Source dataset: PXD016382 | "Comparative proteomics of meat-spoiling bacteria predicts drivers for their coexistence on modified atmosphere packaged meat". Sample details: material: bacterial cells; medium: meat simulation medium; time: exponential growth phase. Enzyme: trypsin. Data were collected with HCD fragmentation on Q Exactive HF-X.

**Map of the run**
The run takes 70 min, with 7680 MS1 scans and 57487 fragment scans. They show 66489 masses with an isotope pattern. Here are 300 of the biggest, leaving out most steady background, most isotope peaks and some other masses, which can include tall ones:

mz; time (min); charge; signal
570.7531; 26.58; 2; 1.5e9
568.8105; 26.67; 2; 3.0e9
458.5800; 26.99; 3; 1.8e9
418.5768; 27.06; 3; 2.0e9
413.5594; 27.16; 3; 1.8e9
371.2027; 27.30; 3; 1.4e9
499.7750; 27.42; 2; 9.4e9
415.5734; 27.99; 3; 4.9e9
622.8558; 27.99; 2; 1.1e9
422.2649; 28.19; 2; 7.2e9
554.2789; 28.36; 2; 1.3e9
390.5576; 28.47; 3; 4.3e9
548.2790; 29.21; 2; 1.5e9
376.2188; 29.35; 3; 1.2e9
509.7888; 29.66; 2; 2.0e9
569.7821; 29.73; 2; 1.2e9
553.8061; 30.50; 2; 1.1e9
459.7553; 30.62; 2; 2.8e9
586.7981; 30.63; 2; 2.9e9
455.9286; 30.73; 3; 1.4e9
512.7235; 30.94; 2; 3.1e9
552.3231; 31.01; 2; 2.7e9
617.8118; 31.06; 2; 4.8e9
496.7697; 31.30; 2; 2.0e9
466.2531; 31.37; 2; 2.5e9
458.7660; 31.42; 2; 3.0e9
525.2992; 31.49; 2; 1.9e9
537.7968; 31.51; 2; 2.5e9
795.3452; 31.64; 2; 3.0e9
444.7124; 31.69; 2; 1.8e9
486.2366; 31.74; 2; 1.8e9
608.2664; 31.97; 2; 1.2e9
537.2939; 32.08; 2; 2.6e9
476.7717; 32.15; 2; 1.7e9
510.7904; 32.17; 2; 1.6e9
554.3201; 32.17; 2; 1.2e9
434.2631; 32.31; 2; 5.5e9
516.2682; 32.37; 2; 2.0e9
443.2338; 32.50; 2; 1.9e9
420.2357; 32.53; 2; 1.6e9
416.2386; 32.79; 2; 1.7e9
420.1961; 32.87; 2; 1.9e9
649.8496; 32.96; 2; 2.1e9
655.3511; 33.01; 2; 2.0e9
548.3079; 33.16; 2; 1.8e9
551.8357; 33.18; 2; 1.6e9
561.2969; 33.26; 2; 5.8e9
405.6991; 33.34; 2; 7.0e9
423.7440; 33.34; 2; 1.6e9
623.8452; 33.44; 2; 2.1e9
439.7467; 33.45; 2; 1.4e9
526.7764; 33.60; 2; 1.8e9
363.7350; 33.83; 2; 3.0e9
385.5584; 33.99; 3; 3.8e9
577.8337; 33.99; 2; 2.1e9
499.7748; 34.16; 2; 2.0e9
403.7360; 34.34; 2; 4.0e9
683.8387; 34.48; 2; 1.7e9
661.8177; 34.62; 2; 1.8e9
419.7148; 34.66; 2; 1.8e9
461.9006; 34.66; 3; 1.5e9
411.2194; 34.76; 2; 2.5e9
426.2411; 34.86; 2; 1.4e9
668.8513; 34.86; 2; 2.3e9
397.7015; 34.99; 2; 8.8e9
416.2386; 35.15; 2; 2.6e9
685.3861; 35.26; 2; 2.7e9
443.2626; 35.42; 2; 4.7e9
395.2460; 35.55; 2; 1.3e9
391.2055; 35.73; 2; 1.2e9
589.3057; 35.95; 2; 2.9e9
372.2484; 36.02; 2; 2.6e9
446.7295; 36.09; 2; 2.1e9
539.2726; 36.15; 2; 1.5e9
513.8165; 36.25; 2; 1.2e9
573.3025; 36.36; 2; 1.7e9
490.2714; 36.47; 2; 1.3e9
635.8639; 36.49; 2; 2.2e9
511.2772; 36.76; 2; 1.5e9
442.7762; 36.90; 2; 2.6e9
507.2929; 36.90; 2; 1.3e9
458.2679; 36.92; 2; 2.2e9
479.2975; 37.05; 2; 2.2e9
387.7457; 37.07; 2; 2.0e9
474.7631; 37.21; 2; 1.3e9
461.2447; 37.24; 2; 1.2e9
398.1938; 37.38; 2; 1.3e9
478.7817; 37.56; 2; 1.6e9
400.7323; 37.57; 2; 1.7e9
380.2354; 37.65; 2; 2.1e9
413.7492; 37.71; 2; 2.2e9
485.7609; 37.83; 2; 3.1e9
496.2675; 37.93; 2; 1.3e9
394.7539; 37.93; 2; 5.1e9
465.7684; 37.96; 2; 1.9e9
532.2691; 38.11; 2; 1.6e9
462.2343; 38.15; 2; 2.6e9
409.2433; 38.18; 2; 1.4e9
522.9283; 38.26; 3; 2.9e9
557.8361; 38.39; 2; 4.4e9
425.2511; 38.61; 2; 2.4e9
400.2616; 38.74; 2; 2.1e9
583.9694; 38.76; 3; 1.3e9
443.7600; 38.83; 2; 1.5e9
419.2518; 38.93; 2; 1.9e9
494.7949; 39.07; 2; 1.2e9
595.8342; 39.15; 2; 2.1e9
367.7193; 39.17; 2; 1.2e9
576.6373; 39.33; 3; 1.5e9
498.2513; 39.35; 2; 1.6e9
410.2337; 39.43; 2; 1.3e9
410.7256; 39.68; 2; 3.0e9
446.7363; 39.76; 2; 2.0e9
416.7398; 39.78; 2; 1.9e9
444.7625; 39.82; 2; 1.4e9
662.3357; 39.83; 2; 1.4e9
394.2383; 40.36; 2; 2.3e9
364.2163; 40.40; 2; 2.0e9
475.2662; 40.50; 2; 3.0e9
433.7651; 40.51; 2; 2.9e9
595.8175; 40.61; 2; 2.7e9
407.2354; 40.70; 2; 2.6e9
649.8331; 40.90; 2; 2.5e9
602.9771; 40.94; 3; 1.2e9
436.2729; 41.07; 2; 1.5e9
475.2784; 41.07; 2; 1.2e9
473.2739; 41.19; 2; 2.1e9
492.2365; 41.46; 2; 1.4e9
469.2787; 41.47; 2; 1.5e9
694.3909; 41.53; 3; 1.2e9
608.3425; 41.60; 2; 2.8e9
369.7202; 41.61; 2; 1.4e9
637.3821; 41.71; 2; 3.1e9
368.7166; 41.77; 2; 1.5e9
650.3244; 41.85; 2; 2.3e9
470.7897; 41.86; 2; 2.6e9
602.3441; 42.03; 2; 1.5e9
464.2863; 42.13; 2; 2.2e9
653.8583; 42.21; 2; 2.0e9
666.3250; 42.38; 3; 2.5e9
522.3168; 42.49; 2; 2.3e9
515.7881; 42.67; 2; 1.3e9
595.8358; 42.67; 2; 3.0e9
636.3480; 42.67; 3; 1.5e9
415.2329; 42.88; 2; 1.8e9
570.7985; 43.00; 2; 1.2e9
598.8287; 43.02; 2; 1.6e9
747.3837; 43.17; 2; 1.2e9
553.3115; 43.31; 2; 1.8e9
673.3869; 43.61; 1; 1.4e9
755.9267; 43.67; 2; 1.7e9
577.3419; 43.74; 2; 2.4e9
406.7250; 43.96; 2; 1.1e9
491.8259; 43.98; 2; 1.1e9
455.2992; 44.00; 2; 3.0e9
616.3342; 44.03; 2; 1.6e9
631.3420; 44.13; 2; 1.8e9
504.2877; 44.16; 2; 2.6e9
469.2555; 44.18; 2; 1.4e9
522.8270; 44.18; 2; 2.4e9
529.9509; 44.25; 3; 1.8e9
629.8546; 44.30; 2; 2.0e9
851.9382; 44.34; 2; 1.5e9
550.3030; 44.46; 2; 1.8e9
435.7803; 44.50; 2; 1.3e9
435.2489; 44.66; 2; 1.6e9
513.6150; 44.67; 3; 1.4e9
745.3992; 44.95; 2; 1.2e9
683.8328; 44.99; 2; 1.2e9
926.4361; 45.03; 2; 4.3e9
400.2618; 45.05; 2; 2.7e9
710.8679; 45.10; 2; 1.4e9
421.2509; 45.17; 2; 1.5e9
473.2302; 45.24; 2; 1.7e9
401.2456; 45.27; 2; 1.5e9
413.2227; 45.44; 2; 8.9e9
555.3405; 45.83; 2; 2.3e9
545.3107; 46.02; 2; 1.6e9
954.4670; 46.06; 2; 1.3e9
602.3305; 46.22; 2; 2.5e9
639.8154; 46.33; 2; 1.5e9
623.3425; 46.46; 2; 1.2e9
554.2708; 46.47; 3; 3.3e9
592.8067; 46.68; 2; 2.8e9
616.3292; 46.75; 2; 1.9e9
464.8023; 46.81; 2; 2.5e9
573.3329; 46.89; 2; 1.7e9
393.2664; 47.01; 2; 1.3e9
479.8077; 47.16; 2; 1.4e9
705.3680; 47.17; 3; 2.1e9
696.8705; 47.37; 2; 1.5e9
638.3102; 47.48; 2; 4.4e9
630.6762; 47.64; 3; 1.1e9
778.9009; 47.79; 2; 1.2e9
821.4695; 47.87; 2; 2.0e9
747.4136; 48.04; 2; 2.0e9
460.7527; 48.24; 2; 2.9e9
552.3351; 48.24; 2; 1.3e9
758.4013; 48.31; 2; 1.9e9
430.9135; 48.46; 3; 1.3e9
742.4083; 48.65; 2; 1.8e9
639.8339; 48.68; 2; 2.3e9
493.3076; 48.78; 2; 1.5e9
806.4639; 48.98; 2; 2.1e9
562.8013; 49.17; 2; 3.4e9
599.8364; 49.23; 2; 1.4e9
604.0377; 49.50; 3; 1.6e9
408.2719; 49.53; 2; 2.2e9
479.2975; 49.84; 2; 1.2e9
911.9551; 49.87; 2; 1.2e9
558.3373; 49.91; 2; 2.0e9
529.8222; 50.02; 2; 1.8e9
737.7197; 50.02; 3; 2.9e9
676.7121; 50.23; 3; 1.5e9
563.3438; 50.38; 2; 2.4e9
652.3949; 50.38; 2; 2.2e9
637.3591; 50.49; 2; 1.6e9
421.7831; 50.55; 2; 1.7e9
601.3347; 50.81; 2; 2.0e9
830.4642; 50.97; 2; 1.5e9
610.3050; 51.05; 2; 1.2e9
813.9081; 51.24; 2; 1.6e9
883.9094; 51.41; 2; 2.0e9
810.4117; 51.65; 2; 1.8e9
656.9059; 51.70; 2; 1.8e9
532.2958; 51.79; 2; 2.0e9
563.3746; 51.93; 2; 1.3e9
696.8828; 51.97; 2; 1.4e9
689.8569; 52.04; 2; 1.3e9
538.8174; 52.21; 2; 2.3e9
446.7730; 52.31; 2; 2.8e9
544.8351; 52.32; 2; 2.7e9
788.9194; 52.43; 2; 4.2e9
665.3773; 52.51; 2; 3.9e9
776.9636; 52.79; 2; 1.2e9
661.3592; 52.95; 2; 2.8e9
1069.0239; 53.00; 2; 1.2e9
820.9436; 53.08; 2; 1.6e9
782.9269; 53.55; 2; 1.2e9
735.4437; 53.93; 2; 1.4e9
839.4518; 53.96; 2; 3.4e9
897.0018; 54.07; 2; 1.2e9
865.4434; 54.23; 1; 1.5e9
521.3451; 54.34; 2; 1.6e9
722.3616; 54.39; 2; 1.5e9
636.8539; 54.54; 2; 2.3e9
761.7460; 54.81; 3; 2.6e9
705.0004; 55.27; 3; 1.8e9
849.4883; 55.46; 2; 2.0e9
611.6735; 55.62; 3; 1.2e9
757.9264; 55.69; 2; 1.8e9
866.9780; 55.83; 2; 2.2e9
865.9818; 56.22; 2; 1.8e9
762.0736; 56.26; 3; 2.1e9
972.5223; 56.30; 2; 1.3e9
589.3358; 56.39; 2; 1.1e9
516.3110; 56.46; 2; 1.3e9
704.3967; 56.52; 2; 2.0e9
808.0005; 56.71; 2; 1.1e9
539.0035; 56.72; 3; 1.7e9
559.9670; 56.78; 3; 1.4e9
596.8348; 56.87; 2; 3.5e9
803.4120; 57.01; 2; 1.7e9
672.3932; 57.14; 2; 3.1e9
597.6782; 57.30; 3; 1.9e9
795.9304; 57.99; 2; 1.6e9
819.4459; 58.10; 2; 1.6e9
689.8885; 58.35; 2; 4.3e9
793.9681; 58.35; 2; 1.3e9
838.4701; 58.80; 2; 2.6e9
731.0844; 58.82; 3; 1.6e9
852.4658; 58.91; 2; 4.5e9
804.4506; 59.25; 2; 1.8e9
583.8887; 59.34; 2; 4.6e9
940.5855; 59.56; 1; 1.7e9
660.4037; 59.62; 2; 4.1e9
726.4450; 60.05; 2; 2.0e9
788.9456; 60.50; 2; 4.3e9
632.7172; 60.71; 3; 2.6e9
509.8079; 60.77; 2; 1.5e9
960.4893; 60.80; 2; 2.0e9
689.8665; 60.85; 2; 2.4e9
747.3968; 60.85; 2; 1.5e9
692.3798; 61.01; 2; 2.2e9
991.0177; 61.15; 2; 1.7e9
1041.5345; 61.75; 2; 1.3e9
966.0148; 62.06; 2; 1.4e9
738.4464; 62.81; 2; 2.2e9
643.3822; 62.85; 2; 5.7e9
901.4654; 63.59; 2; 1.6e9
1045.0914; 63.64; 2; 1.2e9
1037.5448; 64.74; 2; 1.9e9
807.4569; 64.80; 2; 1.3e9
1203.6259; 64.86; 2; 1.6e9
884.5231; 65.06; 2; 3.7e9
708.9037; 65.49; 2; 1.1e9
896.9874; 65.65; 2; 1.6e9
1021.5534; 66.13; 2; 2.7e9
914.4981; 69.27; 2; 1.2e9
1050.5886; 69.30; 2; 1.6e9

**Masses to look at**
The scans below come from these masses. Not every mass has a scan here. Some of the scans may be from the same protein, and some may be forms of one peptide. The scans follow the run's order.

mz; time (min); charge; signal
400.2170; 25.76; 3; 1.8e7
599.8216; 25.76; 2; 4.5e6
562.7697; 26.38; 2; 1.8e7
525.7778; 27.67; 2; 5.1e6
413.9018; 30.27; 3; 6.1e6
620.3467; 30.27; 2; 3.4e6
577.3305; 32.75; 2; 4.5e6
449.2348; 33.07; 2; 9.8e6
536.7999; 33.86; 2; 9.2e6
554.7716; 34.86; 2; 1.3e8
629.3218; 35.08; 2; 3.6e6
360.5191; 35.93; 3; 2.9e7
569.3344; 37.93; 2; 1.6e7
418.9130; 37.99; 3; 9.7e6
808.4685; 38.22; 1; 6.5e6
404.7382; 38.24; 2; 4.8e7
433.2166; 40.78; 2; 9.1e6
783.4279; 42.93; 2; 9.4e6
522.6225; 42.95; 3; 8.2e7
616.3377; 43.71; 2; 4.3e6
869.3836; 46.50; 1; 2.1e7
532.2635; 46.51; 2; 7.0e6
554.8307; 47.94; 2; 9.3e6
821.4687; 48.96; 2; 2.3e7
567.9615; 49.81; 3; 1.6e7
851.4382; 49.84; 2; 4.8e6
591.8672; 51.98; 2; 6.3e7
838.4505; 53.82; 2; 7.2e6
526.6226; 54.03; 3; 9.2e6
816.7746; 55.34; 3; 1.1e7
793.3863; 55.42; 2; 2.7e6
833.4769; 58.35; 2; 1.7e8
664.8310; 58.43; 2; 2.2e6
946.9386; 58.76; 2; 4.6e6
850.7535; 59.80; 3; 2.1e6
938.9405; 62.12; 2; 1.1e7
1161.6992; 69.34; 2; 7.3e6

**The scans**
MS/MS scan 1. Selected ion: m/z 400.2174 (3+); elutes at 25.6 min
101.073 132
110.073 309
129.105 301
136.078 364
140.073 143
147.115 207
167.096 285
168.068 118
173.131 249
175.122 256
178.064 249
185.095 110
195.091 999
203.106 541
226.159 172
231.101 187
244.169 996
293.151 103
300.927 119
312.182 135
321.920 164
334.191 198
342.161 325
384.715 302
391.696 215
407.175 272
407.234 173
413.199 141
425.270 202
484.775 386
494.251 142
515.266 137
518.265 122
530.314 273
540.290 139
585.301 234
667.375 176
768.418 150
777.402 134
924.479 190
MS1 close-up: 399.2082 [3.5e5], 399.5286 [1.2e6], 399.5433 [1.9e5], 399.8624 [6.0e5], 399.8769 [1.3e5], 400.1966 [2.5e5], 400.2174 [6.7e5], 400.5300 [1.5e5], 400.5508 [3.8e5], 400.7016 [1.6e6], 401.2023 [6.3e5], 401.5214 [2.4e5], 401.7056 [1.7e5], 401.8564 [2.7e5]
Candidates:
1. TESLTHQVQR [high, 99%]
Annotated peaks: y(1) = 175.12, y(4) = 530.31, y(5) = 667.38, y(5)++ = 334.19, y(6) = 768.42, y(6)++ = 384.72, y(8)++ = 484.78, b(2) = 231.10, y(9)-H2O++ = 540.29, a(2) = 203.11, imm Q = 101.07, imm H = 110.07

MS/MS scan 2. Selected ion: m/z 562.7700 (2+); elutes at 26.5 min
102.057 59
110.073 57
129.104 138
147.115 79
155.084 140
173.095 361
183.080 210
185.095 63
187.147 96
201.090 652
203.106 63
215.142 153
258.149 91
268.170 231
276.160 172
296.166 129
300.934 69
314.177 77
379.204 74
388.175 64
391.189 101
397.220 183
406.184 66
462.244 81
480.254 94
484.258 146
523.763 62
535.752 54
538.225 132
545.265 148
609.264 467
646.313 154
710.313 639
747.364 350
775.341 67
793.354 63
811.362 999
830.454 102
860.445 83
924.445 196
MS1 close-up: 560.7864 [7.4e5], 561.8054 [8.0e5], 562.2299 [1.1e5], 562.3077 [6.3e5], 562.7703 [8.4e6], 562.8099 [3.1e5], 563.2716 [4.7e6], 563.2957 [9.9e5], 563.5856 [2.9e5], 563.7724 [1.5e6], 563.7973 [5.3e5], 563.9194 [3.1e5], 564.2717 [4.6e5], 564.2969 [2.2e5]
Candidates:
1. EAITTAM(ox)DEK [high, 99%]
Annotated peaks: y(1) = 147.12, y(2) = 276.16, y(3) = 391.19, y(4) = 538.23, y(5) = 609.26, y(6) = 710.31, y(7) = 811.36, y(7)++ = 406.18, y(8) = 924.45, b(2) = 201.09, b(3) = 314.18, y(1)-H2O = 129.10, y(2)-H2O = 258.15, y(5)-CH4SO = 545.27, y(6)-CH4SO = 646.31, y(7)-CH4SO = 747.36, y(7)-H2O = 793.35, y(8)-CH4SO = 860.45, b(2)-H2O = 183.08, b(3)-H2O = 296.17, a(1) = 102.06, a(2) = 173.10, int TT-H2O = 185.10, int IT-CO = 187.15, int TT = 203.11, int IT = 215.14

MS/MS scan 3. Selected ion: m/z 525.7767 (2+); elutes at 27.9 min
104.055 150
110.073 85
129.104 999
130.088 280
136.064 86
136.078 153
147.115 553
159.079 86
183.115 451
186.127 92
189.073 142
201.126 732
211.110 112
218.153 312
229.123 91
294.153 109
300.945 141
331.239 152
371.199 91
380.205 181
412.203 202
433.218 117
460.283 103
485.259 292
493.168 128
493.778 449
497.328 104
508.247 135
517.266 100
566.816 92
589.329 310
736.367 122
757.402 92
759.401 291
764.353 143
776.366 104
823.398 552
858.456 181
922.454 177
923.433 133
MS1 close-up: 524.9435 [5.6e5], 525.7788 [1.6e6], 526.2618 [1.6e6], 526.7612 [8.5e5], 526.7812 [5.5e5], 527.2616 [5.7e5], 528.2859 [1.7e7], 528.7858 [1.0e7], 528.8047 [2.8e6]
Candidates:
1. KGPMTEIM(ox)K [high, 99%]
Annotated peaks: y(1) = 147.12, y(2) = 294.15, y(7)++ = 433.22, y(8) = 922.45, b(2) = 186.13, b(7) = 757.40, y(1)-H2O = 129.10, y(1)-NH3 = 130.09, y(8)-CH4SO = 858.46, prec-CH4SO++ = 493.78, prec-NH3++ = 517.27, imm M = 104.06
Looks chimeric with: EVSM(ox)EEIAK (2+, m/z 526.26): y(2) = 218.15, b(2) = 229.12, y(3) = 331.24, y(4) = 460.28, y(5) = 589.33, y(6) = 736.37, y(7) = 823.40

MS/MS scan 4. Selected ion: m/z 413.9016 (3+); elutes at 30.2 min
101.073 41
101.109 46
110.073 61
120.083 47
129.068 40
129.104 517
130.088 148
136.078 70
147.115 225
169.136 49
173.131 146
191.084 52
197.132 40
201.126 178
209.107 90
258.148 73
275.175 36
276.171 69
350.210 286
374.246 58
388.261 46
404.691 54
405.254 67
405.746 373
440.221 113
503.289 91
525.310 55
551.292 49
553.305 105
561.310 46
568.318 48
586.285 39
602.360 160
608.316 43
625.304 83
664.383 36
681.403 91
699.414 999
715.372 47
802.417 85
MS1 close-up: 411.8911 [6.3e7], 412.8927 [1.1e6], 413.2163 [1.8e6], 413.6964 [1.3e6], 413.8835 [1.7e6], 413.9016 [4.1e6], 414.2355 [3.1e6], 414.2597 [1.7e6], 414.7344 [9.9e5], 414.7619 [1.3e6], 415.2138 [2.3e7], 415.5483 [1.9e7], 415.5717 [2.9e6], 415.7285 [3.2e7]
Candidates:
1. TNGSHEIIIQK [fairly high, 90%]
Annotated peaks: y(1) = 147.12, y(2) = 275.18, y(3) = 388.26, y(1)-NH3 = 130.09, y(2)-NH3 = 258.15, y(10)-NH3++ = 561.31, imm H = 110.07

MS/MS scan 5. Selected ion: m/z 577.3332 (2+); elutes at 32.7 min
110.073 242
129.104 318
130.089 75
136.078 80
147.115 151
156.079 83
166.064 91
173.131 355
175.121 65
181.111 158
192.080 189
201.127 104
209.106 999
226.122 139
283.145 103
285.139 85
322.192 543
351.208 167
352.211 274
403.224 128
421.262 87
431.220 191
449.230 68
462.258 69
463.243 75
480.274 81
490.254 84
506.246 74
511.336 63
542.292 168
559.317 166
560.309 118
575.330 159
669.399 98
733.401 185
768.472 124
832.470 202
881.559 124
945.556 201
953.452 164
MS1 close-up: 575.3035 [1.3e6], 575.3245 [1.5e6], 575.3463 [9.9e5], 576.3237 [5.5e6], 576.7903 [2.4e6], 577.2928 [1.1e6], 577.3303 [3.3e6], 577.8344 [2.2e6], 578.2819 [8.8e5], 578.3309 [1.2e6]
Candidates:
1. AHLVGTPAM(ox)IK [high, 99%]
Annotated peaks: y(1) = 147.12, y(5) = 575.33, y(7) = 733.40, y(8) = 832.47, y(9) = 945.56, b(2) = 209.11, b(3) = 322.19, b(4) = 421.26, y(1)-H2O = 129.10, y(1)-NH3 = 130.09, y(7)-CH4SO = 669.40, y(8)-CH4SO = 768.47, y(9)-CH4SO = 881.56, a(2) = 181.11, imm H = 110.07

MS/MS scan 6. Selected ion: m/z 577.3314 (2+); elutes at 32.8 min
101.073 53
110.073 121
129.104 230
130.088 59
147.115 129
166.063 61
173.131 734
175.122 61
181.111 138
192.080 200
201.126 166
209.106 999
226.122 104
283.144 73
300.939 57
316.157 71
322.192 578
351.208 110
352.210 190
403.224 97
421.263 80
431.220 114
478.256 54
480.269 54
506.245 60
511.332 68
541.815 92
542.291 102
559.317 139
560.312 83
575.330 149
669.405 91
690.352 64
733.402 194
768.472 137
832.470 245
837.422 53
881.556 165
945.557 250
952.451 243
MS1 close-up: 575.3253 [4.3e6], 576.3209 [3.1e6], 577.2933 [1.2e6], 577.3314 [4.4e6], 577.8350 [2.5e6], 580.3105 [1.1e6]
Same precursor as scan 5 and at about the same time. The peaks in common include scan 5's b(2), b(3), b(4), y(1), y(5), y(7), y(8) and y(9).
Candidates:
1. AHLVGTPAM(ox)IK [high, 99%]
Annotated peaks: y(1) = 147.12, y(5) = 575.33, y(7) = 733.40, y(8) = 832.47, y(9) = 945.56, y(10)++ = 541.82, b(2) = 209.11, b(3) = 322.19, b(4) = 421.26, y(1)-H2O = 129.10, y(1)-NH3 = 130.09, y(5)-CH4SO = 511.33, y(7)-CH4SO = 669.41, y(8)-CH4SO = 768.47, y(9)-CH4SO = 881.56, a(2) = 181.11, imm H = 110.07
Looks chimeric with: TVDFTENAQK (2+, m/z 576.79): b(2) = 201.13, b(3) = 316.16, y(6) = 690.35, y(7) = 837.42, y(8) = 952.45

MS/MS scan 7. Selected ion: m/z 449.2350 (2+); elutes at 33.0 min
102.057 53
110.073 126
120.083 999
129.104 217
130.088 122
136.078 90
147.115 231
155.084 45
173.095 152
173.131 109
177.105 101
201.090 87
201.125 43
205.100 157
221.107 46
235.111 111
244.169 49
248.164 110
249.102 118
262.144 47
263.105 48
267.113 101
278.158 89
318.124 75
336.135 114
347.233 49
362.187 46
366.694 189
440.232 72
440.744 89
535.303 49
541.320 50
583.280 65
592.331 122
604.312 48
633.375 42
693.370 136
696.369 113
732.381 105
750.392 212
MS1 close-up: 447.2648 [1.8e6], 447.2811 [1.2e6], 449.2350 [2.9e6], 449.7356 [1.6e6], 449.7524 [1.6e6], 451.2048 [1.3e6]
Candidates:
1. FGTGGMVTK [fairly high, 90%]
Annotated peaks: y(1) = 147.12, y(2) = 248.16, y(3) = 347.23, y(5) = 535.30, y(7) = 693.37, y(8) = 750.39, b(2) = 205.10, y(1)-H2O = 129.10, y(1)-NH3 = 130.09, y(8)-H2O = 732.38, y(8)-H2O++ = 366.69, a(2) = 177.11, a(3) = 278.16, prec-H2O++ = 440.23, int VT-CO = 173.13, int VT = 201.13, imm F = 120.08

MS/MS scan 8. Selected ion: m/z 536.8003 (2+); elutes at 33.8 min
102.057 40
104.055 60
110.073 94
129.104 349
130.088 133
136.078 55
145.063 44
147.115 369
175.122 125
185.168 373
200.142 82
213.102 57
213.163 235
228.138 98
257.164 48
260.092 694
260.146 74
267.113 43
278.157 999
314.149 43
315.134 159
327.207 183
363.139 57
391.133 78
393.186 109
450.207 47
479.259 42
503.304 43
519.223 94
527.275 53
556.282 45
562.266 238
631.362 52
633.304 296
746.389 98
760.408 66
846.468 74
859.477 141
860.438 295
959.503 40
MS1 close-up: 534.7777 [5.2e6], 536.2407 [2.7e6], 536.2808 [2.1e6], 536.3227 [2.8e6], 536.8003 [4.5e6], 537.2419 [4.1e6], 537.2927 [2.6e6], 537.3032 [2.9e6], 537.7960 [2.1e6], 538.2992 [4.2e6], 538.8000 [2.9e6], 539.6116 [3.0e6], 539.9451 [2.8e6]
Candidates: unidentified

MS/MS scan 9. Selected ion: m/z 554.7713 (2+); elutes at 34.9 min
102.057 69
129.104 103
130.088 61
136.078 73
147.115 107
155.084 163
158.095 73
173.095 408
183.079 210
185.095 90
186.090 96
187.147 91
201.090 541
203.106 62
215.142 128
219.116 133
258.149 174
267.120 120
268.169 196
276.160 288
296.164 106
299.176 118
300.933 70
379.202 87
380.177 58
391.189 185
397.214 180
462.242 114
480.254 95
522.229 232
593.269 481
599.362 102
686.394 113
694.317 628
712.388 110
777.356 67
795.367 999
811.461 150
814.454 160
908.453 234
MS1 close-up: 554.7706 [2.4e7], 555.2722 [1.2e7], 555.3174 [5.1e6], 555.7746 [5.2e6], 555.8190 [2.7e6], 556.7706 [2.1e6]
Relative to scan 2, the neutral mass is about 16.00 Da lighter. Shared peaks include that scan's b(2), y(1), y(2) and y(3). Moved by the same mass: that scan's y(4) to 522.23, y(5) to 593.27, y(6) to 694.32, y(7) to 795.37, y(8) to 908.45.
Candidates:
1. EAITTAMDEK [high, 99%]
Annotated peaks: y(1) = 147.12, y(2) = 276.16, y(3) = 391.19, y(4) = 522.23, y(5) = 593.27, y(6) = 694.32, y(7) = 795.37, y(8) = 908.45, b(2) = 201.09, y(1)-H2O = 129.10, y(1)-NH3 = 130.09, y(2)-H2O = 258.15, y(7)-H2O = 777.36, b(2)-H2O = 183.08, b(3)-H2O = 296.16, b(4)-H2O = 397.21, a(1) = 102.06, a(2) = 173.10, int TT-H2O = 185.10, int IT-CO = 187.15, int TT = 203.11, int IT = 215.14

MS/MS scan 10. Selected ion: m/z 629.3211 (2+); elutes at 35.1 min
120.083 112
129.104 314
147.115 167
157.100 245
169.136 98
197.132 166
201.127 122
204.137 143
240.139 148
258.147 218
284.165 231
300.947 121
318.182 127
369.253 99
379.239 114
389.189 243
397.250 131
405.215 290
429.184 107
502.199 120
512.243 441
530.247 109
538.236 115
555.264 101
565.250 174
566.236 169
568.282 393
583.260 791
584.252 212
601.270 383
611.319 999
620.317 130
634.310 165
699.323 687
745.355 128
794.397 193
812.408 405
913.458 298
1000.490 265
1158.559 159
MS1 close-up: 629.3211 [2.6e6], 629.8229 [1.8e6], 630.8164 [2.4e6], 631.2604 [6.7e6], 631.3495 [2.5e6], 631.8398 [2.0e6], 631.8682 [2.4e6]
Candidates:
1. VGTSTIMYSNGK [high, 99%]
Annotated peaks: y(1) = 147.12, y(2) = 204.14, y(3) = 318.18, y(4) = 405.22, y(5) = 568.28, y(6) = 699.32, y(7) = 812.41, y(8) = 913.46, y(9) = 1000.49, y(11) = 1158.56, b(2) = 157.10, b(3) = 258.15, y(7)-H2O = 794.40, b(3)-H2O = 240.14, a(2) = 129.10, prec-H2O++ = 620.32

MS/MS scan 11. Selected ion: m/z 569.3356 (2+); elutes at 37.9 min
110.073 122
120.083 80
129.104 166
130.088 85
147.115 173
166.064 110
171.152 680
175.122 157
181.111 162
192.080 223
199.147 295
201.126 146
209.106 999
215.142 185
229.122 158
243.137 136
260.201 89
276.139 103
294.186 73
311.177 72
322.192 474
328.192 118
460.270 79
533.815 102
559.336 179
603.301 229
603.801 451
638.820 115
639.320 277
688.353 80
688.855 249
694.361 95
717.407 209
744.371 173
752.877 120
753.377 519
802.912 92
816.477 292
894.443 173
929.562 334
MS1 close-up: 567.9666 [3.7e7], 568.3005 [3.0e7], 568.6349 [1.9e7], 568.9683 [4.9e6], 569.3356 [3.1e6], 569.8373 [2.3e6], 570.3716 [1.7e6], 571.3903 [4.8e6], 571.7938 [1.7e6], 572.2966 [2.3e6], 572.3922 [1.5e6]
Against scan 6, the neutral mass is about 15.99 Da lighter. Recurring here: that scan's b(2), b(3) and y(1). Shifted by that mass, divided by the ion's charge: that scan's y(5) to 559.34, y(7) to 717.41, y(8) to 816.48, y(9) to 929.56, y(10)++ to 533.82.
Candidates:
1. AHLVGTPAMIK [high, 99%]
Annotated peaks: y(1) = 147.12, y(2) = 260.20, y(5) = 559.34, y(7) = 717.41, y(8) = 816.48, y(9) = 929.56, y(10)++ = 533.82, b(2) = 209.11, b(3) = 322.19, y(1)-H2O = 129.10, y(1)-NH3 = 130.09, b(5)-H2O = 460.27, a(2) = 181.11, imm H = 110.07

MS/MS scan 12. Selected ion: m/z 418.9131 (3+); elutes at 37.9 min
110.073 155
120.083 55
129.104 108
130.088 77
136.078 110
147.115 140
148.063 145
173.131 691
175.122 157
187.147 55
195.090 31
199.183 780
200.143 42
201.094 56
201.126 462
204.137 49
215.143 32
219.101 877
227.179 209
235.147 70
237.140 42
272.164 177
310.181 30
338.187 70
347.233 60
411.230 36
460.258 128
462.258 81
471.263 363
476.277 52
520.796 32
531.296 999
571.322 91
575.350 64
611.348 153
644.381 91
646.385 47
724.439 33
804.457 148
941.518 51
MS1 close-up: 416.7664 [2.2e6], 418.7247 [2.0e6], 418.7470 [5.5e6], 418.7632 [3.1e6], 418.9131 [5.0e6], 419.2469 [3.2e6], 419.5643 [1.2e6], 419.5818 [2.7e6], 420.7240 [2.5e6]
Candidates:
1. ITVHGTGIESLK [high, 99%]
Annotated peaks: y(1) = 147.12, y(3) = 347.23, y(4) = 476.28, y(6) = 646.39, y(8) = 804.46, y(9) = 941.52, y(9)++ = 471.26, y(10)++ = 520.80, y(11)++ = 571.32, b(2) = 215.14, y(1)-H2O = 129.10, y(1)-NH3 = 130.09, y(9)-H2O++ = 462.26, a(2) = 187.15, imm H = 110.07

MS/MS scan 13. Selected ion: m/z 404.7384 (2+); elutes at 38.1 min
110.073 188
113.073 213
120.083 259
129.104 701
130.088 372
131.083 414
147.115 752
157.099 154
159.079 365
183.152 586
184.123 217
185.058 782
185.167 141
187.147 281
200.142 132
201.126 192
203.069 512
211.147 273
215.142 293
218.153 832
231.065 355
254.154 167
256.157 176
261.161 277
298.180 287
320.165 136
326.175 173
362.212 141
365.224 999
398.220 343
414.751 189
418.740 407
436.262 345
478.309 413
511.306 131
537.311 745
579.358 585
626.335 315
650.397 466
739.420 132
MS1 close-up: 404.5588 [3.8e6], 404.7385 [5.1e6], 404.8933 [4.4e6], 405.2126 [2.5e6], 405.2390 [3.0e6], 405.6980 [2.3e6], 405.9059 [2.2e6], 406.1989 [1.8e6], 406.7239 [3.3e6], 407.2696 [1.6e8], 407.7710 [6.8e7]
Candidates:
1. GTLTAFAK [high, 99%]
Annotated peaks: y(1) = 147.12, y(2) = 218.15, y(3) = 365.22, y(4) = 436.26, y(5) = 537.31, y(6) = 650.40, b(2) = 159.08, y(1)-H2O = 129.10, y(1)-NH3 = 130.09, y(2)-H2O = 200.14, y(2)-NH3 = 201.13, b(3)-H2O = 254.15, a(2) = 131.08, int TL-CO = 187.15, int TL = 215.14, int TAF = 320.17, imm F = 120.08

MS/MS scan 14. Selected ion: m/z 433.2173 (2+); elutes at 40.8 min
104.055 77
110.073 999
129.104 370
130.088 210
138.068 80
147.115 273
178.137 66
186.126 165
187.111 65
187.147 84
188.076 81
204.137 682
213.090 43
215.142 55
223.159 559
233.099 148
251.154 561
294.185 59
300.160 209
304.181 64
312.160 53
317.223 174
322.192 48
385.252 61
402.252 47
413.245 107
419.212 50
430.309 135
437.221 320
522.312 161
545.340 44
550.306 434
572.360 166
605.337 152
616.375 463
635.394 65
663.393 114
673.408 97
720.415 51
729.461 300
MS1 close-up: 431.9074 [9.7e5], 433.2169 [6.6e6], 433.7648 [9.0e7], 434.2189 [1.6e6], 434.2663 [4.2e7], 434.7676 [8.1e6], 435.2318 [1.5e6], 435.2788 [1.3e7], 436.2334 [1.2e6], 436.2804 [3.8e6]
Candidates:
1. MEPDVFK [fairly high, 90%]
Annotated peaks: y(1) = 147.12, y(2) = 294.19, y(5) = 605.34, y(1)-NH3 = 130.09, a(2) = 233.10, imm M = 104.06

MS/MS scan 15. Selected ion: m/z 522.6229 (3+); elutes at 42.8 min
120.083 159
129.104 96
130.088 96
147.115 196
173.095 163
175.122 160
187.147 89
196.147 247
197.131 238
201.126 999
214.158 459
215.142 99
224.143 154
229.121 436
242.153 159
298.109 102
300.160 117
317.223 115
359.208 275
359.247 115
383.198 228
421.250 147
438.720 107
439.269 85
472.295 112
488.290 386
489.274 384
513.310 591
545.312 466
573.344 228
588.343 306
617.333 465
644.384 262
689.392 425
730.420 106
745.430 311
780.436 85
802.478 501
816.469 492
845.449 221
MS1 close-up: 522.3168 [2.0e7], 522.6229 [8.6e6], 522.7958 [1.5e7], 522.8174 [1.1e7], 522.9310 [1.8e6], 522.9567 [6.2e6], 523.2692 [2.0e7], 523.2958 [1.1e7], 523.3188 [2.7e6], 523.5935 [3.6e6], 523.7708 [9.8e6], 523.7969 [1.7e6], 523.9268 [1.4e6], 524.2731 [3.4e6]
Candidates:
1. QLAHESIDVTLPSR [fairly high, 90%]
Annotated peaks: y(1) = 175.12, y(3) = 359.21, y(4) = 472.30, y(5) = 573.34, b(2) = 242.15, b(2)-H2O = 224.14, b(8)-H2O++ = 438.72, a(2) = 214.16
Looks chimeric with: QILTVGDAVK (2+, m/z 522.32): y(1) = 147.12, y(3) = 317.22, y(5) = 489.27, y(6) = 588.34, y(7) = 689.39, y(8) = 802.48

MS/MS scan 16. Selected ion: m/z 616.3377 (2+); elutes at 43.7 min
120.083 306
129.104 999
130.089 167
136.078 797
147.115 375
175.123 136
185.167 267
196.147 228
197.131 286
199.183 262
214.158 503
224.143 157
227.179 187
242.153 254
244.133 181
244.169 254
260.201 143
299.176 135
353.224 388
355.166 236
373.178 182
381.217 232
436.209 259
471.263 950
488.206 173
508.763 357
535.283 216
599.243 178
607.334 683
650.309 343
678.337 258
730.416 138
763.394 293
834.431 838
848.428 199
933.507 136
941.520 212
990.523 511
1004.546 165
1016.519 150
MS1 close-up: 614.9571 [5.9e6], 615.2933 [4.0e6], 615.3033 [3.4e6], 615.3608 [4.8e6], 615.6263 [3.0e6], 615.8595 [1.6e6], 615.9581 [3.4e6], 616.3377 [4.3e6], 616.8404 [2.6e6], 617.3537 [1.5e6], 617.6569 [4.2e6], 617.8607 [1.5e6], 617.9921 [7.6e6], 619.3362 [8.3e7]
Candidates:
1. QLGVAIDVSSDK [high, 99%]
Annotated peaks: y(1) = 147.12, y(4) = 436.21, y(5) = 535.28, y(6) = 650.31, y(7) = 763.39, y(8) = 834.43, y(9) = 933.51, y(10) = 990.52, b(2) = 242.15, b(3) = 299.18, y(1)-H2O = 129.10, y(1)-NH3 = 130.09, y(2)-H2O = 244.13, b(2)-H2O = 224.14, b(4)-NH3 = 381.22, a(2) = 214.16, prec-H2O++ = 607.33

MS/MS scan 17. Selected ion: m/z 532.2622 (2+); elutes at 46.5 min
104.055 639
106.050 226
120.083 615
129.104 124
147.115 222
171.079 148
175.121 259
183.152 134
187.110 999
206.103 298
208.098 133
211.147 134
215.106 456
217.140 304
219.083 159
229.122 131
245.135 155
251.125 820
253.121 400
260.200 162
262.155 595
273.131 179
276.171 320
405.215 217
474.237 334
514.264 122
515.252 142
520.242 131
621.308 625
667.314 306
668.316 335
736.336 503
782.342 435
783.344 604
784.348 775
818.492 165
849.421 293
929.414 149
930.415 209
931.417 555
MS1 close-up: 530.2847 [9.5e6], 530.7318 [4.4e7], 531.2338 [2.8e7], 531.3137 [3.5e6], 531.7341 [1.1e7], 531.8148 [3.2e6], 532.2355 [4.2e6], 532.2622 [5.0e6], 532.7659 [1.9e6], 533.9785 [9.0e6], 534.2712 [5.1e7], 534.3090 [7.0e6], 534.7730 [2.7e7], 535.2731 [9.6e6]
Candidates:
1. DVIDFPDSR [high, 99%]
Annotated peaks: y(1) = 175.12, y(2) = 262.16, y(4) = 474.24, y(5) = 621.31, y(6) = 736.34, y(7) = 849.42, b(2) = 215.11, a(2) = 187.11, int ID = 229.12, imm F = 120.08

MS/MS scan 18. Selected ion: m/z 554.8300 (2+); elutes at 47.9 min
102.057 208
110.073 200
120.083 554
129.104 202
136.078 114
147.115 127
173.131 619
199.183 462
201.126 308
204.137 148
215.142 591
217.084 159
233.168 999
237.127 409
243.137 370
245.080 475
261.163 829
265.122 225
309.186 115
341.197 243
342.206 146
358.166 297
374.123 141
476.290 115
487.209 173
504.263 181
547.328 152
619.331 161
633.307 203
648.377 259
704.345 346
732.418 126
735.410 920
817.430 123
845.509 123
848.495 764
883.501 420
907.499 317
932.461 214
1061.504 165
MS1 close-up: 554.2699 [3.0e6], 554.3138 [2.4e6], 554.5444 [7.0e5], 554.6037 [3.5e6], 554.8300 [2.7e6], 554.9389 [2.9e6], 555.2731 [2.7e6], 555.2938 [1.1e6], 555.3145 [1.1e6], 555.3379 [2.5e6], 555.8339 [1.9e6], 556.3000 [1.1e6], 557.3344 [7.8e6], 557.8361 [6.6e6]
Candidates:
1. LFISTATISR [high, 99%]
Annotated peaks: y(4) = 476.29, y(5) = 547.33, y(6) = 648.38, y(7) = 735.41, y(8) = 848.50, b(2) = 261.16, a(2) = 233.17, imm F = 120.08
Looks chimeric with: IEDELEDLAEYHGK (3+, m/z 554.27): y(1) = 147.12, y(2) = 204.14, b(2) = 243.14, y(3) = 341.20, b(3) = 358.17, b(4) = 487.21, y(4) = 504.26, y(5) = 633.31, y(6) = 704.35, y(7) = 817.43, y(8) = 932.46, y(9) = 1061.50

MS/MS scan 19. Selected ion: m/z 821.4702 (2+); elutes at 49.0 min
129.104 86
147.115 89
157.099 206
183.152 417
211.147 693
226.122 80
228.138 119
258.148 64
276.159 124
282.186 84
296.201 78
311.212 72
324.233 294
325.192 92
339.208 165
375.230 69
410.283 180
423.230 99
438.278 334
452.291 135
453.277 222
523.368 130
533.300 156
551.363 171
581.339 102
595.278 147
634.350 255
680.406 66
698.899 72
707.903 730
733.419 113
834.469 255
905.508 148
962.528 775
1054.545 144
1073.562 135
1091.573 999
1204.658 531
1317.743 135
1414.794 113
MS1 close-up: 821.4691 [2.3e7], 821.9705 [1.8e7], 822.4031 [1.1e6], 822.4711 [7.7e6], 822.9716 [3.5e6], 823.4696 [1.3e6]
Candidates:
1. VGAPLIEGATVTGTVEK [high, 99%]
Annotated peaks: y(1) = 147.12, y(2) = 276.16, y(3) = 375.23, y(5) = 533.30, y(6) = 634.35, y(7) = 733.42, y(8) = 834.47, y(9) = 905.51, y(10) = 962.53, y(11) = 1091.57, y(12) = 1204.66, y(13) = 1317.74, y(14) = 1414.79, y(14)++ = 707.90, b(2) = 157.10, b(3) = 228.14, b(4) = 325.19, b(5) = 438.28, b(6) = 551.36, b(7) = 680.41, y(2)-H2O = 258.15, y(11)-H2O = 1073.56, y(14)-H2O++ = 698.90, a(2) = 129.10, a(5) = 410.28, a(6) = 523.37, int PL-CO = 183.15, int PL = 211.15, int GAP = 226.12, int APL = 282.19, int PLI = 324.23, int GAPL = 339.21, int PLIE = 453.28, int PLIEGA = 581.34

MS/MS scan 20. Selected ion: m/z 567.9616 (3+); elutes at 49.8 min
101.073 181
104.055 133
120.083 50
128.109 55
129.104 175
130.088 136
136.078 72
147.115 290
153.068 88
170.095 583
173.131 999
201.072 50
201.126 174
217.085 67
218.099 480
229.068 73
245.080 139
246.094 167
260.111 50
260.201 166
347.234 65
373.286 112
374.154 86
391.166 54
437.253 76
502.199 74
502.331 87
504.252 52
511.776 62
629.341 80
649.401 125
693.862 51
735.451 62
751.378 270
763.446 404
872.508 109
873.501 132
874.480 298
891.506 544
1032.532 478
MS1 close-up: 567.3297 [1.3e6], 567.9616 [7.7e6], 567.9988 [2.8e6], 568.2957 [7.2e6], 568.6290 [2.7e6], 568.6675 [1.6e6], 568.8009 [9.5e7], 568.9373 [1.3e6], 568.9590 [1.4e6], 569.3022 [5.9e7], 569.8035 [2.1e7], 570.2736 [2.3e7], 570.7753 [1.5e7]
Candidates:
1. TVDEADAQHFIQSIK [high, 99%]
Annotated peaks: y(1) = 147.12, y(2) = 260.20, y(3) = 347.23, y(6) = 735.45, y(7) = 872.51, y(11)++ = 629.34, y(12)++ = 693.86, y(13)++ = 751.38, b(2) = 201.13, y(1)-H2O = 129.10, y(1)-NH3 = 130.09, a(2) = 173.13, imm Q = 101.07, imm F = 120.08
Looks chimeric with: NMQNFELLK (2+, m/z 568.80): b(2) = 246.09, y(3) = 373.29, b(3) = 374.15, y(4) = 502.33, y(5) = 649.40, y(6) = 763.45, y(7) = 891.51

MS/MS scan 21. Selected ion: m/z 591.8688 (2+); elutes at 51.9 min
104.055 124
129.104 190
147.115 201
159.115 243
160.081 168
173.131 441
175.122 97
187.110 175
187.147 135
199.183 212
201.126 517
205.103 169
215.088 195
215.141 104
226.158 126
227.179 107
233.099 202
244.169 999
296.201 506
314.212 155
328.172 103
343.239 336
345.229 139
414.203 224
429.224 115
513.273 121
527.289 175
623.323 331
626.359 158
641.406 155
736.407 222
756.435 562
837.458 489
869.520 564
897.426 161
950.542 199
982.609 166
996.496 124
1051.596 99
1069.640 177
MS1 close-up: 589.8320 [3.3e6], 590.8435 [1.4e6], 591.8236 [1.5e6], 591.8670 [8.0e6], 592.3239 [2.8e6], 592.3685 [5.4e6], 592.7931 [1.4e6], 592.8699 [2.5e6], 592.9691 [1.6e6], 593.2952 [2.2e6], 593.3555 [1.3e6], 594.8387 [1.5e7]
Candidates:
1. LSILDQAVVPK [high, 99%]
Annotated peaks: y(1) = 147.12, y(2) = 244.17, y(3) = 343.24, y(6) = 641.41, y(7) = 756.44, y(8) = 869.52, y(9) = 982.61, y(10) = 1069.64, b(2) = 201.13, b(3) = 314.21, y(1)-H2O = 129.10, y(2)-H2O = 226.16, b(3)-H2O = 296.20, a(2) = 173.13, int IL-CO = 199.18, int IL = 227.18, int DQAV = 414.20
Looks chimeric with: MTITIYDVAR (2+, m/z 591.82): y(1) = 175.12, b(2) = 233.10, y(3) = 345.23, y(5) = 623.32, y(6) = 736.41, y(7) = 837.46, y(8) = 950.54, y(9) = 1051.60

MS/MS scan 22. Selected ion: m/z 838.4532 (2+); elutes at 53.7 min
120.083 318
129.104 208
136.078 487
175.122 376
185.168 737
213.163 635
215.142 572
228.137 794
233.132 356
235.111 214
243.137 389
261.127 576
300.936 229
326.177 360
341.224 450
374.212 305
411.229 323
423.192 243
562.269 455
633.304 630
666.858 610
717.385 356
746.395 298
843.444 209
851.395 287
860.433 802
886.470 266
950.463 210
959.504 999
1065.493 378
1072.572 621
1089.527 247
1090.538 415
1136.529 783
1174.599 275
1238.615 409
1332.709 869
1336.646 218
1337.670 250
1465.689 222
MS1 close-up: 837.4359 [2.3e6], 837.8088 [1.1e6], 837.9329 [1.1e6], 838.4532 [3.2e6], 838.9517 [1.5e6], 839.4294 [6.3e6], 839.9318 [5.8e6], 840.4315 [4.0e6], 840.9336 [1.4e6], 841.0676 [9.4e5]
Candidates:
1. EITPYIVNLAGGEGSR [fairly high, 90%]
Annotated peaks: y(1) = 175.12, y(6) = 562.27, y(7) = 633.30, y(8) = 746.40, y(9) = 860.43, y(10) = 959.50, y(13) = 1332.71, y(13)++ = 666.86, b(2) = 243.14, b(6) = 717.39, b(3)-H2O = 326.18, a(2) = 215.14, int NL = 228.14, int PY-CO = 233.13, int PY = 261.13, int PYI = 374.21, imm Y = 136.08
Looks chimeric with: LVESIADVDEAIM(ox)EK (2+, m/z 839.42): b(2) = 213.16, y(7) = 851.40, y(8) = 950.46, y(9) = 1065.49, y(10) = 1136.53, y(12) = 1336.65, y(13) = 1465.69

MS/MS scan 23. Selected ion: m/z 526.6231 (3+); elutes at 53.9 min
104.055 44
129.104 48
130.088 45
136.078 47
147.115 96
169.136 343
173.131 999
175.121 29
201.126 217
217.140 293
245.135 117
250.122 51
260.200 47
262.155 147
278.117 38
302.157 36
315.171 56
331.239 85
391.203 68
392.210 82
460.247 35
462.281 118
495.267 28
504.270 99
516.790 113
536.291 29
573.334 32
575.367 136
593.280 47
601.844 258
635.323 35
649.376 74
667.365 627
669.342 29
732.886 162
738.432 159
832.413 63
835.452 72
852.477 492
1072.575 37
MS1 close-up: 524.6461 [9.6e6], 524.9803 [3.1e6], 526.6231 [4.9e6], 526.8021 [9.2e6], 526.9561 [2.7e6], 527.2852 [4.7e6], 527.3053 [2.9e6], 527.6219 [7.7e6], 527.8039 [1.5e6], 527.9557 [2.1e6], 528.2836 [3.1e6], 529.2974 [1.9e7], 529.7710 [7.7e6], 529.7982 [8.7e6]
Candidates:
1. LMMGILAGRPFESR [high, 99%]
Annotated peaks: y(1) = 175.12, y(2) = 262.16, y(3) = 391.20, y(5) = 635.32, y(8)++ = 460.25, y(9)++ = 516.79, y(10)++ = 573.33, y(11)++ = 601.84, y(12)++ = 667.37, y(13)++ = 732.89, b(2) = 245.14, a(2) = 217.14, int MGI = 302.16, imm M = 104.06
Looks chimeric with: SLNYLMALK (2+, m/z 526.80): y(1) = 147.12, b(2) = 201.13, y(2) = 260.20, b(3) = 315.17, y(3) = 331.24, y(4) = 462.28, y(5) = 575.37, y(6) = 738.43, y(7) = 852.48

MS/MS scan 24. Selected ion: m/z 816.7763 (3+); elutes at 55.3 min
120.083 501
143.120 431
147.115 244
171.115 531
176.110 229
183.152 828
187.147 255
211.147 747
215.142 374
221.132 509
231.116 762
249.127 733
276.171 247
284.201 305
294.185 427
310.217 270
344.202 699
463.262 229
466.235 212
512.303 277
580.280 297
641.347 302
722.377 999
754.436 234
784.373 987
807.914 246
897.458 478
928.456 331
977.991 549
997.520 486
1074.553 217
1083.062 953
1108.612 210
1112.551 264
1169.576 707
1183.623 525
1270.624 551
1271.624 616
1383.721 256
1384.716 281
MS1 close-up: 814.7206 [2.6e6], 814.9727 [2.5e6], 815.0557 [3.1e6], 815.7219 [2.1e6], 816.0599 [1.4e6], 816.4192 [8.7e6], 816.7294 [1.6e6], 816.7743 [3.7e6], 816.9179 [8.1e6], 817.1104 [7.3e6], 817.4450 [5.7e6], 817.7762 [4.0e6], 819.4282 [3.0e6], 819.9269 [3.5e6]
Candidates:
1. GIIPIVNENDTVSVNEIEHVTR [high, 99%]
Annotated peaks: y(2) = 276.17, y(4) = 512.30, y(5) = 641.35, y(6) = 754.44, y(8) = 997.52, y(10) = 1183.62, y(16)++ = 928.46, y(17)++ = 977.99, y(19)++ = 1083.06, y(19)+++ = 722.38, b(2) = 171.12, b(3) = 284.20, y(19)-NH3++ = 1074.55, a(2) = 143.12, int PIV = 310.22
Looks chimeric with: FTLTGSQLGFNGDFK (2+, m/z 816.42): y(1) = 147.12, b(2) = 249.13, y(2) = 294.19, b(4) = 463.26, y(4) = 466.24, y(5) = 580.28, y(7) = 784.37, y(8) = 897.46, y(10) = 1112.55, y(11) = 1169.58, y(12) = 1270.62

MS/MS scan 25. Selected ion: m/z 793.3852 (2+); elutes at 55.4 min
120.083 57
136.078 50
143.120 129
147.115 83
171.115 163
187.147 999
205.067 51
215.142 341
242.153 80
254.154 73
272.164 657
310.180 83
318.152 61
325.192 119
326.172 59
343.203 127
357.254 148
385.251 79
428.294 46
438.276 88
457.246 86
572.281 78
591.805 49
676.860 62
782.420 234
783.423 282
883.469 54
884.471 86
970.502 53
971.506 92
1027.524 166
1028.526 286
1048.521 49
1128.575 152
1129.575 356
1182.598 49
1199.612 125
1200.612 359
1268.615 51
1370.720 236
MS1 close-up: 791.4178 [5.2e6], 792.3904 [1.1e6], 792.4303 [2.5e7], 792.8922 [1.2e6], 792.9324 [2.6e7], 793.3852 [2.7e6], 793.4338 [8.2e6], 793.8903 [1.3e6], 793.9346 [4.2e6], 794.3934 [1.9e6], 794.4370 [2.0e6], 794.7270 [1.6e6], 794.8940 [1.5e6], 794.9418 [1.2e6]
Candidates:
1. M(ox)GLGYSYAQFFTGK [fairly high, 90%]
Annotated peaks: y(1) = 147.12, y(9) = 1048.52, y(11) = 1268.62, b(2) = 205.07, b(3) = 318.15, b(3)-CH4SO = 254.15, imm F = 120.08, imm Y = 136.08
Looks chimeric with: TIGLATGSTPLDFYK (2+, m/z 792.43): b(2) = 215.14, b(3) = 272.16, y(2) = 310.18, b(4) = 385.25, y(4) = 572.28, y(6) = 782.42, y(7) = 883.47, y(8) = 970.50, y(9) = 1027.52, y(10) = 1128.58, y(11) = 1199.61

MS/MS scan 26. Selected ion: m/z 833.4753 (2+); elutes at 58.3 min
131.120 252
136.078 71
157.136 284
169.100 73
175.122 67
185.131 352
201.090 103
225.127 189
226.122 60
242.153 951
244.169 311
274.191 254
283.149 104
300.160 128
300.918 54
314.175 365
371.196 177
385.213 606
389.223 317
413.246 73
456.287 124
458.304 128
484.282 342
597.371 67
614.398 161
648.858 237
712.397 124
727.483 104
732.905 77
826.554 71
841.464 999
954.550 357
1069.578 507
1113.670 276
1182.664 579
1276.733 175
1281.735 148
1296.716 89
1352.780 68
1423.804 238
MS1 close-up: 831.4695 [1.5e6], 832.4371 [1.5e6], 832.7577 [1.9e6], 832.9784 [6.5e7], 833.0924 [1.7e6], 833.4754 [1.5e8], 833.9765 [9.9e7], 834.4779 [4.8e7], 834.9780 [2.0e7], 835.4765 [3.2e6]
Candidates:
1. AIEAVIDLPQLNDVR [high, 99%]
Annotated peaks: y(1) = 175.12, y(2) = 274.19, y(3) = 389.22, y(7) = 841.46, y(8) = 954.55, y(9) = 1069.58, y(10) = 1182.66, y(11) = 1281.74, y(12) = 1352.78, b(2) = 185.13, b(3) = 314.18, b(4) = 385.21, b(5) = 484.28, b(6) = 597.37, b(7) = 712.40, y(13)-NH3++ = 732.91, a(2) = 157.14, a(5) = 456.29, int EA = 201.09, int PQ = 226.12, int EAV = 300.16, int IEAV = 413.25
Looks chimeric with: IQFYGTEVIGVTLPK (2+, m/z 832.98): b(2) = 242.15, y(2) = 244.17, y(4) = 458.30, y(6) = 614.40, y(7) = 727.48, y(8) = 826.55, y(11) = 1113.67, y(12) = 1276.73, y(13) = 1423.80

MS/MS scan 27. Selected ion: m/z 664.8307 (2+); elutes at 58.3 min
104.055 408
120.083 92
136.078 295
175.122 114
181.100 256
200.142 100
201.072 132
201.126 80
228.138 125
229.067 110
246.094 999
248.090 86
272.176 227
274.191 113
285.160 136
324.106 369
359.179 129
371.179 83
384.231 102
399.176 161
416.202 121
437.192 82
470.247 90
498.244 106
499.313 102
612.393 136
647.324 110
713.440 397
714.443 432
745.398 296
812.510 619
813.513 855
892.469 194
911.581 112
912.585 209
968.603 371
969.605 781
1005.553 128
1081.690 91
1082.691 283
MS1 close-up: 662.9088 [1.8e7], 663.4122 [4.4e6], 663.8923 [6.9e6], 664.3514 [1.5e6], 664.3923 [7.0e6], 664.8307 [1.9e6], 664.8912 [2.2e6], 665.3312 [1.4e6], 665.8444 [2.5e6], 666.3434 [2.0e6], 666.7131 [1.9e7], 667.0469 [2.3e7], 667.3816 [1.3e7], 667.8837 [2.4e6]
Candidates:
1. YC(cam)IFPVDWTK [fairly high, 90%]
Annotated peaks: y(6) = 745.40, y(7) = 892.47, y(8) = 1005.55, b(2) = 324.11, b(3) = 437.19, imm F = 120.08, imm Y = 136.08
Looks chimeric with: MNLGVVTLNLPR (2+, m/z 663.89): y(1) = 175.12, b(2) = 246.09, y(2) = 272.18, b(3) = 359.18, b(4) = 416.20, y(5) = 612.39, y(6) = 713.44, y(7) = 812.51, y(8) = 911.58, y(9) = 968.60, y(10) = 1081.69

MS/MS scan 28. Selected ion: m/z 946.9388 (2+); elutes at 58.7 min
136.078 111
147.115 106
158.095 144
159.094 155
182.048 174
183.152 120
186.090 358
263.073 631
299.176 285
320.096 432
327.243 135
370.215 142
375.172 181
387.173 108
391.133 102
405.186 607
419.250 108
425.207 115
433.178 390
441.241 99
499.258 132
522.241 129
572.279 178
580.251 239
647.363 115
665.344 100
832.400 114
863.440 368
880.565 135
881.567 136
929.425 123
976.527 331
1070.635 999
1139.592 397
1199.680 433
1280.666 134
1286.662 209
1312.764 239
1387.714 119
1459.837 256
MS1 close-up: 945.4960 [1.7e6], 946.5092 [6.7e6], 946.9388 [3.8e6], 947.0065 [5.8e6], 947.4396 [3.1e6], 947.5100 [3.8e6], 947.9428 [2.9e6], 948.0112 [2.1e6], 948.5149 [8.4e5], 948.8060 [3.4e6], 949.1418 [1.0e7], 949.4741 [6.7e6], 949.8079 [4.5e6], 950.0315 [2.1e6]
Candidates:
1. DM(ox)QDTFYITDEVLMR [high, 99%]
Annotated peaks: y(3) = 419.25, y(5) = 647.36, y(7) = 863.44, y(8) = 976.53, y(9) = 1139.59, y(10) = 1286.66, y(11) = 1387.71, b(2) = 263.07, b(3) = 391.13, y(1)-NH3 = 158.10, imm Y = 136.08

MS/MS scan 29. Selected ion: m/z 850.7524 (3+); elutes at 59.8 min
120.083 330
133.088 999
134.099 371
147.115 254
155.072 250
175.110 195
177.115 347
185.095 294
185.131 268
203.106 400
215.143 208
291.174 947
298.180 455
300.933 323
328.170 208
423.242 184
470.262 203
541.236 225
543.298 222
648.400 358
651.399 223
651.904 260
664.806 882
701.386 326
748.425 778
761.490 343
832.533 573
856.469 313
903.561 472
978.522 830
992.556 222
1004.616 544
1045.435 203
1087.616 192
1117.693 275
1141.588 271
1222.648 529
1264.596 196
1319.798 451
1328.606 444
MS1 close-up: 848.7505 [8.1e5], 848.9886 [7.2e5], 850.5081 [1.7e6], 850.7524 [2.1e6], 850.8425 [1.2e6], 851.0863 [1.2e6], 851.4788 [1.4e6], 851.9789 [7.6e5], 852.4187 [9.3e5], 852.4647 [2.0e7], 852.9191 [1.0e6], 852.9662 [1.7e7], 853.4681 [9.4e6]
Candidates:
1. LRPSFFPFTEPSVEM(ox)DISC(cam)FK [fairly high, 90%]
Annotated peaks: y(1) = 147.12, y(8) = 1045.44, y(11) = 1328.61, y(11)++ = 664.81, b(6) = 748.43, b(7)++ = 423.24, b(8) = 992.56, b(10) = 1222.65, imm F = 120.08

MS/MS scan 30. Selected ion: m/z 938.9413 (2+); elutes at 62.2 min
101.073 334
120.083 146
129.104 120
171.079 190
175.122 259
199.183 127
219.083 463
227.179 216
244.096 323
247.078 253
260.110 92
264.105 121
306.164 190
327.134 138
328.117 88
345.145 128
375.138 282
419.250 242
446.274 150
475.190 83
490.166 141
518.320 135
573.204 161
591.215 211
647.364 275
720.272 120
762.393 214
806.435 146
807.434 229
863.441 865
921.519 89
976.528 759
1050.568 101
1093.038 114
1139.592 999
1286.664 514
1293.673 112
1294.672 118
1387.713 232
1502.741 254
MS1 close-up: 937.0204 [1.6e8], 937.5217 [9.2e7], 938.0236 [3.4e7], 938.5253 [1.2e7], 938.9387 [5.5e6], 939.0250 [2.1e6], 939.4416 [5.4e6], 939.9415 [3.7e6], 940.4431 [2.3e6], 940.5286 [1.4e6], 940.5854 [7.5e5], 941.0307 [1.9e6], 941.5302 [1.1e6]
Against scan 28, this peptide measures about 16.00 Da lighter. Recurring here: scan 28's y(3), y(5), y(7), y(8), y(9), y(10) and y(11). Moved by the same mass: scan 28's b(2) to 247.08, b(3) to 375.14.
Candidates:
1. DMQDTFYITDEVLMR [high, 99%]
Annotated peaks: y(1) = 175.12, y(2) = 306.16, y(3) = 419.25, y(4) = 518.32, y(5) = 647.36, y(6) = 762.39, y(7) = 863.44, y(8) = 976.53, y(9) = 1139.59, y(10) = 1286.66, y(11) = 1387.71, y(12) = 1502.74, b(2) = 247.08, b(3) = 375.14, b(4) = 490.17, b(5) = 591.22, b(5)-H2O = 573.20, b(6)-H2O = 720.27, a(2) = 219.08, int QD = 244.10, int MQ = 260.11, int QDT-H2O = 327.13, int QDT = 345.15, imm Q = 101.07, imm F = 120.08

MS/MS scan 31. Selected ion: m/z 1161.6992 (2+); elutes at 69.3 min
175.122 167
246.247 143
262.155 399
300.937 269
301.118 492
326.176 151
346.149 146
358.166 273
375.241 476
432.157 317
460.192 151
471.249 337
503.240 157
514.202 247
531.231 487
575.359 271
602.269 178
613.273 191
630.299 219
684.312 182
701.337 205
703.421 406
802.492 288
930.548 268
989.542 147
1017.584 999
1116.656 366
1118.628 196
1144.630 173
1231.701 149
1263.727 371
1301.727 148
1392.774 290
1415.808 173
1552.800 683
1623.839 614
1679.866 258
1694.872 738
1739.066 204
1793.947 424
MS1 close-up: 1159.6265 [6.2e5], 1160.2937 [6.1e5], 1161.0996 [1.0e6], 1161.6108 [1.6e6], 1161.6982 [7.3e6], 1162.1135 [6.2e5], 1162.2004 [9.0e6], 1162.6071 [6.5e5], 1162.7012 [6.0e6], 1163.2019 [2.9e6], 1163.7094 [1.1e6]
Candidates:
1. LIDELPIIALLATQAEGTTVIK [low, 60%]
Annotated peaks: y(12) = 1231.70, y(14) = 1415.81, b(4) = 471.25

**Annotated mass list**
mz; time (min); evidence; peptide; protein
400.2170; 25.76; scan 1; TESLTHQVQR; MurR/RpiR family transcriptional regulator (A0A1D2LS21)
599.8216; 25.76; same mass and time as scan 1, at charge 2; TESLTHQVQR; MurR/RpiR family transcriptional regulator (A0A1D2LS21)
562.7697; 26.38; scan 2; EAITTAM(ox)DEK; pheS
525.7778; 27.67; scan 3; KGPMTEIM(ox)K; pheS
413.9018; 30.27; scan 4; TNGSHEIIIQK; yvyE
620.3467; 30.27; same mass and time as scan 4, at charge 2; TNGSHEIIIQK; yvyE
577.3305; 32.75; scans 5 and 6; AHLVGTPAM(ox)IK; Putative luciferase-like monooxygenase (A0A2X0Q3B7)
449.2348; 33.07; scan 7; FGTGGMVTK; proB
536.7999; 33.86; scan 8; unknown; -
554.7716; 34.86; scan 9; EAITTAMDEK; pheS
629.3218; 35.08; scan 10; VGTSTIMYSNGK; proB
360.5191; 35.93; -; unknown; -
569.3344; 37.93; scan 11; AHLVGTPAMIK; Putative luciferase-like monooxygenase (A0A2X0Q3B7)
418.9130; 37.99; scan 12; ITVHGTGIESLK; aroA
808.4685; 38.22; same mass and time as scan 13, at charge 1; GTLTAFAK; pheS
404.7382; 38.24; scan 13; GTLTAFAK; pheS
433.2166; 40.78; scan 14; MEPDVFK; Putative luciferase-like monooxygenase (A0A2X0Q3B7)
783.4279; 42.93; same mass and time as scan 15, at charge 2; QLAHESIDVTLPSR; pheS
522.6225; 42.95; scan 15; QLAHESIDVTLPSR; pheS
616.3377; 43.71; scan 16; QLGVAIDVSSDK; aroA
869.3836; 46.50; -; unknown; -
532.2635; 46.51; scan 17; DVIDFPDSR; proB
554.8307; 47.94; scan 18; LFISTATISR; MurR/RpiR family transcriptional regulator (A0A1D2LS21)
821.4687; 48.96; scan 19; VGAPLIEGATVTGTVEK; rplU
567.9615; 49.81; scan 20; TVDEADAQHFIQSIK; yvyE
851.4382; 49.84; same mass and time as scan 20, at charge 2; TVDEADAQHFIQSIK; yvyE
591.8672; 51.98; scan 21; LSILDQAVVPK; Putative luciferase-like monooxygenase (A0A2X0Q3B7)
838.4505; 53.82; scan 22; EITPYIVNLAGGEGSR; proB
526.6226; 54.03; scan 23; LMMGILAGRPFESR; aroA
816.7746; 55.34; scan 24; GIIPIVNENDTVSVNEIEHVTR; proB
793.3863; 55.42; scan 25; M(ox)GLGYSYAQFFTGK; Putative luciferase-like monooxygenase (A0A2X0Q3B7)
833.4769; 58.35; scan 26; AIEAVIDLPQLNDVR; pheS
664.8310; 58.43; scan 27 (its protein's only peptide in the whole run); YC(cam)IFPVDWTK; Uncharacterized protein (A0A1D2KA00) (rests on one peptide)
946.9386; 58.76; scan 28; DM(ox)QDTFYITDEVLMR; pheS
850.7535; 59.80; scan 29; LRPSFFPFTEPSVEM(ox)DISC(cam)FK; pheS
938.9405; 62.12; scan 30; DMQDTFYITDEVLMR; pheS
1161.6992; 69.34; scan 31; LIDELPIIALLATQAEGTTVIK (uncertain); aroA, if the peptide is right

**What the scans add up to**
- Scans 1 and 18: 2 peptides of MurR/RpiR family transcriptional regulator (CNY62_00735, A0A1D2LS21). These scans cover residues 45-54 and 88-97 of its 259 residues.
- Scans 2, 3, 9, 13, 15, 26, 28, 29 and 30: 7 peptides of Phenylalanine--tRNA ligase alpha subunit (pheS, A0A1D2K9T7). These scans cover residues 16-30, 37-45, 67-76, 88-101, 155-169, 231-238 and 249-269 of its 347 residues.
- Scans 4 and 20: 2 peptides of Putative translation regulator (yvyE, A0A1D2LSU4). These scans cover residues 10-20 and 30-44 of its 212 residues.
- Scans 5, 6, 11, 14, 21 and 25: 4 peptides of Putative luciferase-like monooxygenase (BTBSAS_50125, A0A2X0Q3B7). These scans cover residues 3-13, 182-202 and 281-291 of its 332 residues.
- Scans 7, 10, 17, 22 and 24: 5 peptides of Glutamate 5-kinase (proB, A0A1D2KX62). These scans cover residues 15-26, 110-118, 132-153 and 201-225 of its 266 residues.
- Scans 12, 16 and 23: 3 peptides of 3-phosphoshikimate 1-carboxyvinyltransferase (aroA, A0A1D2LDS6). These scans cover residues 57-80 and 97-110 of its 425 residues. Scan 31 may belong here too.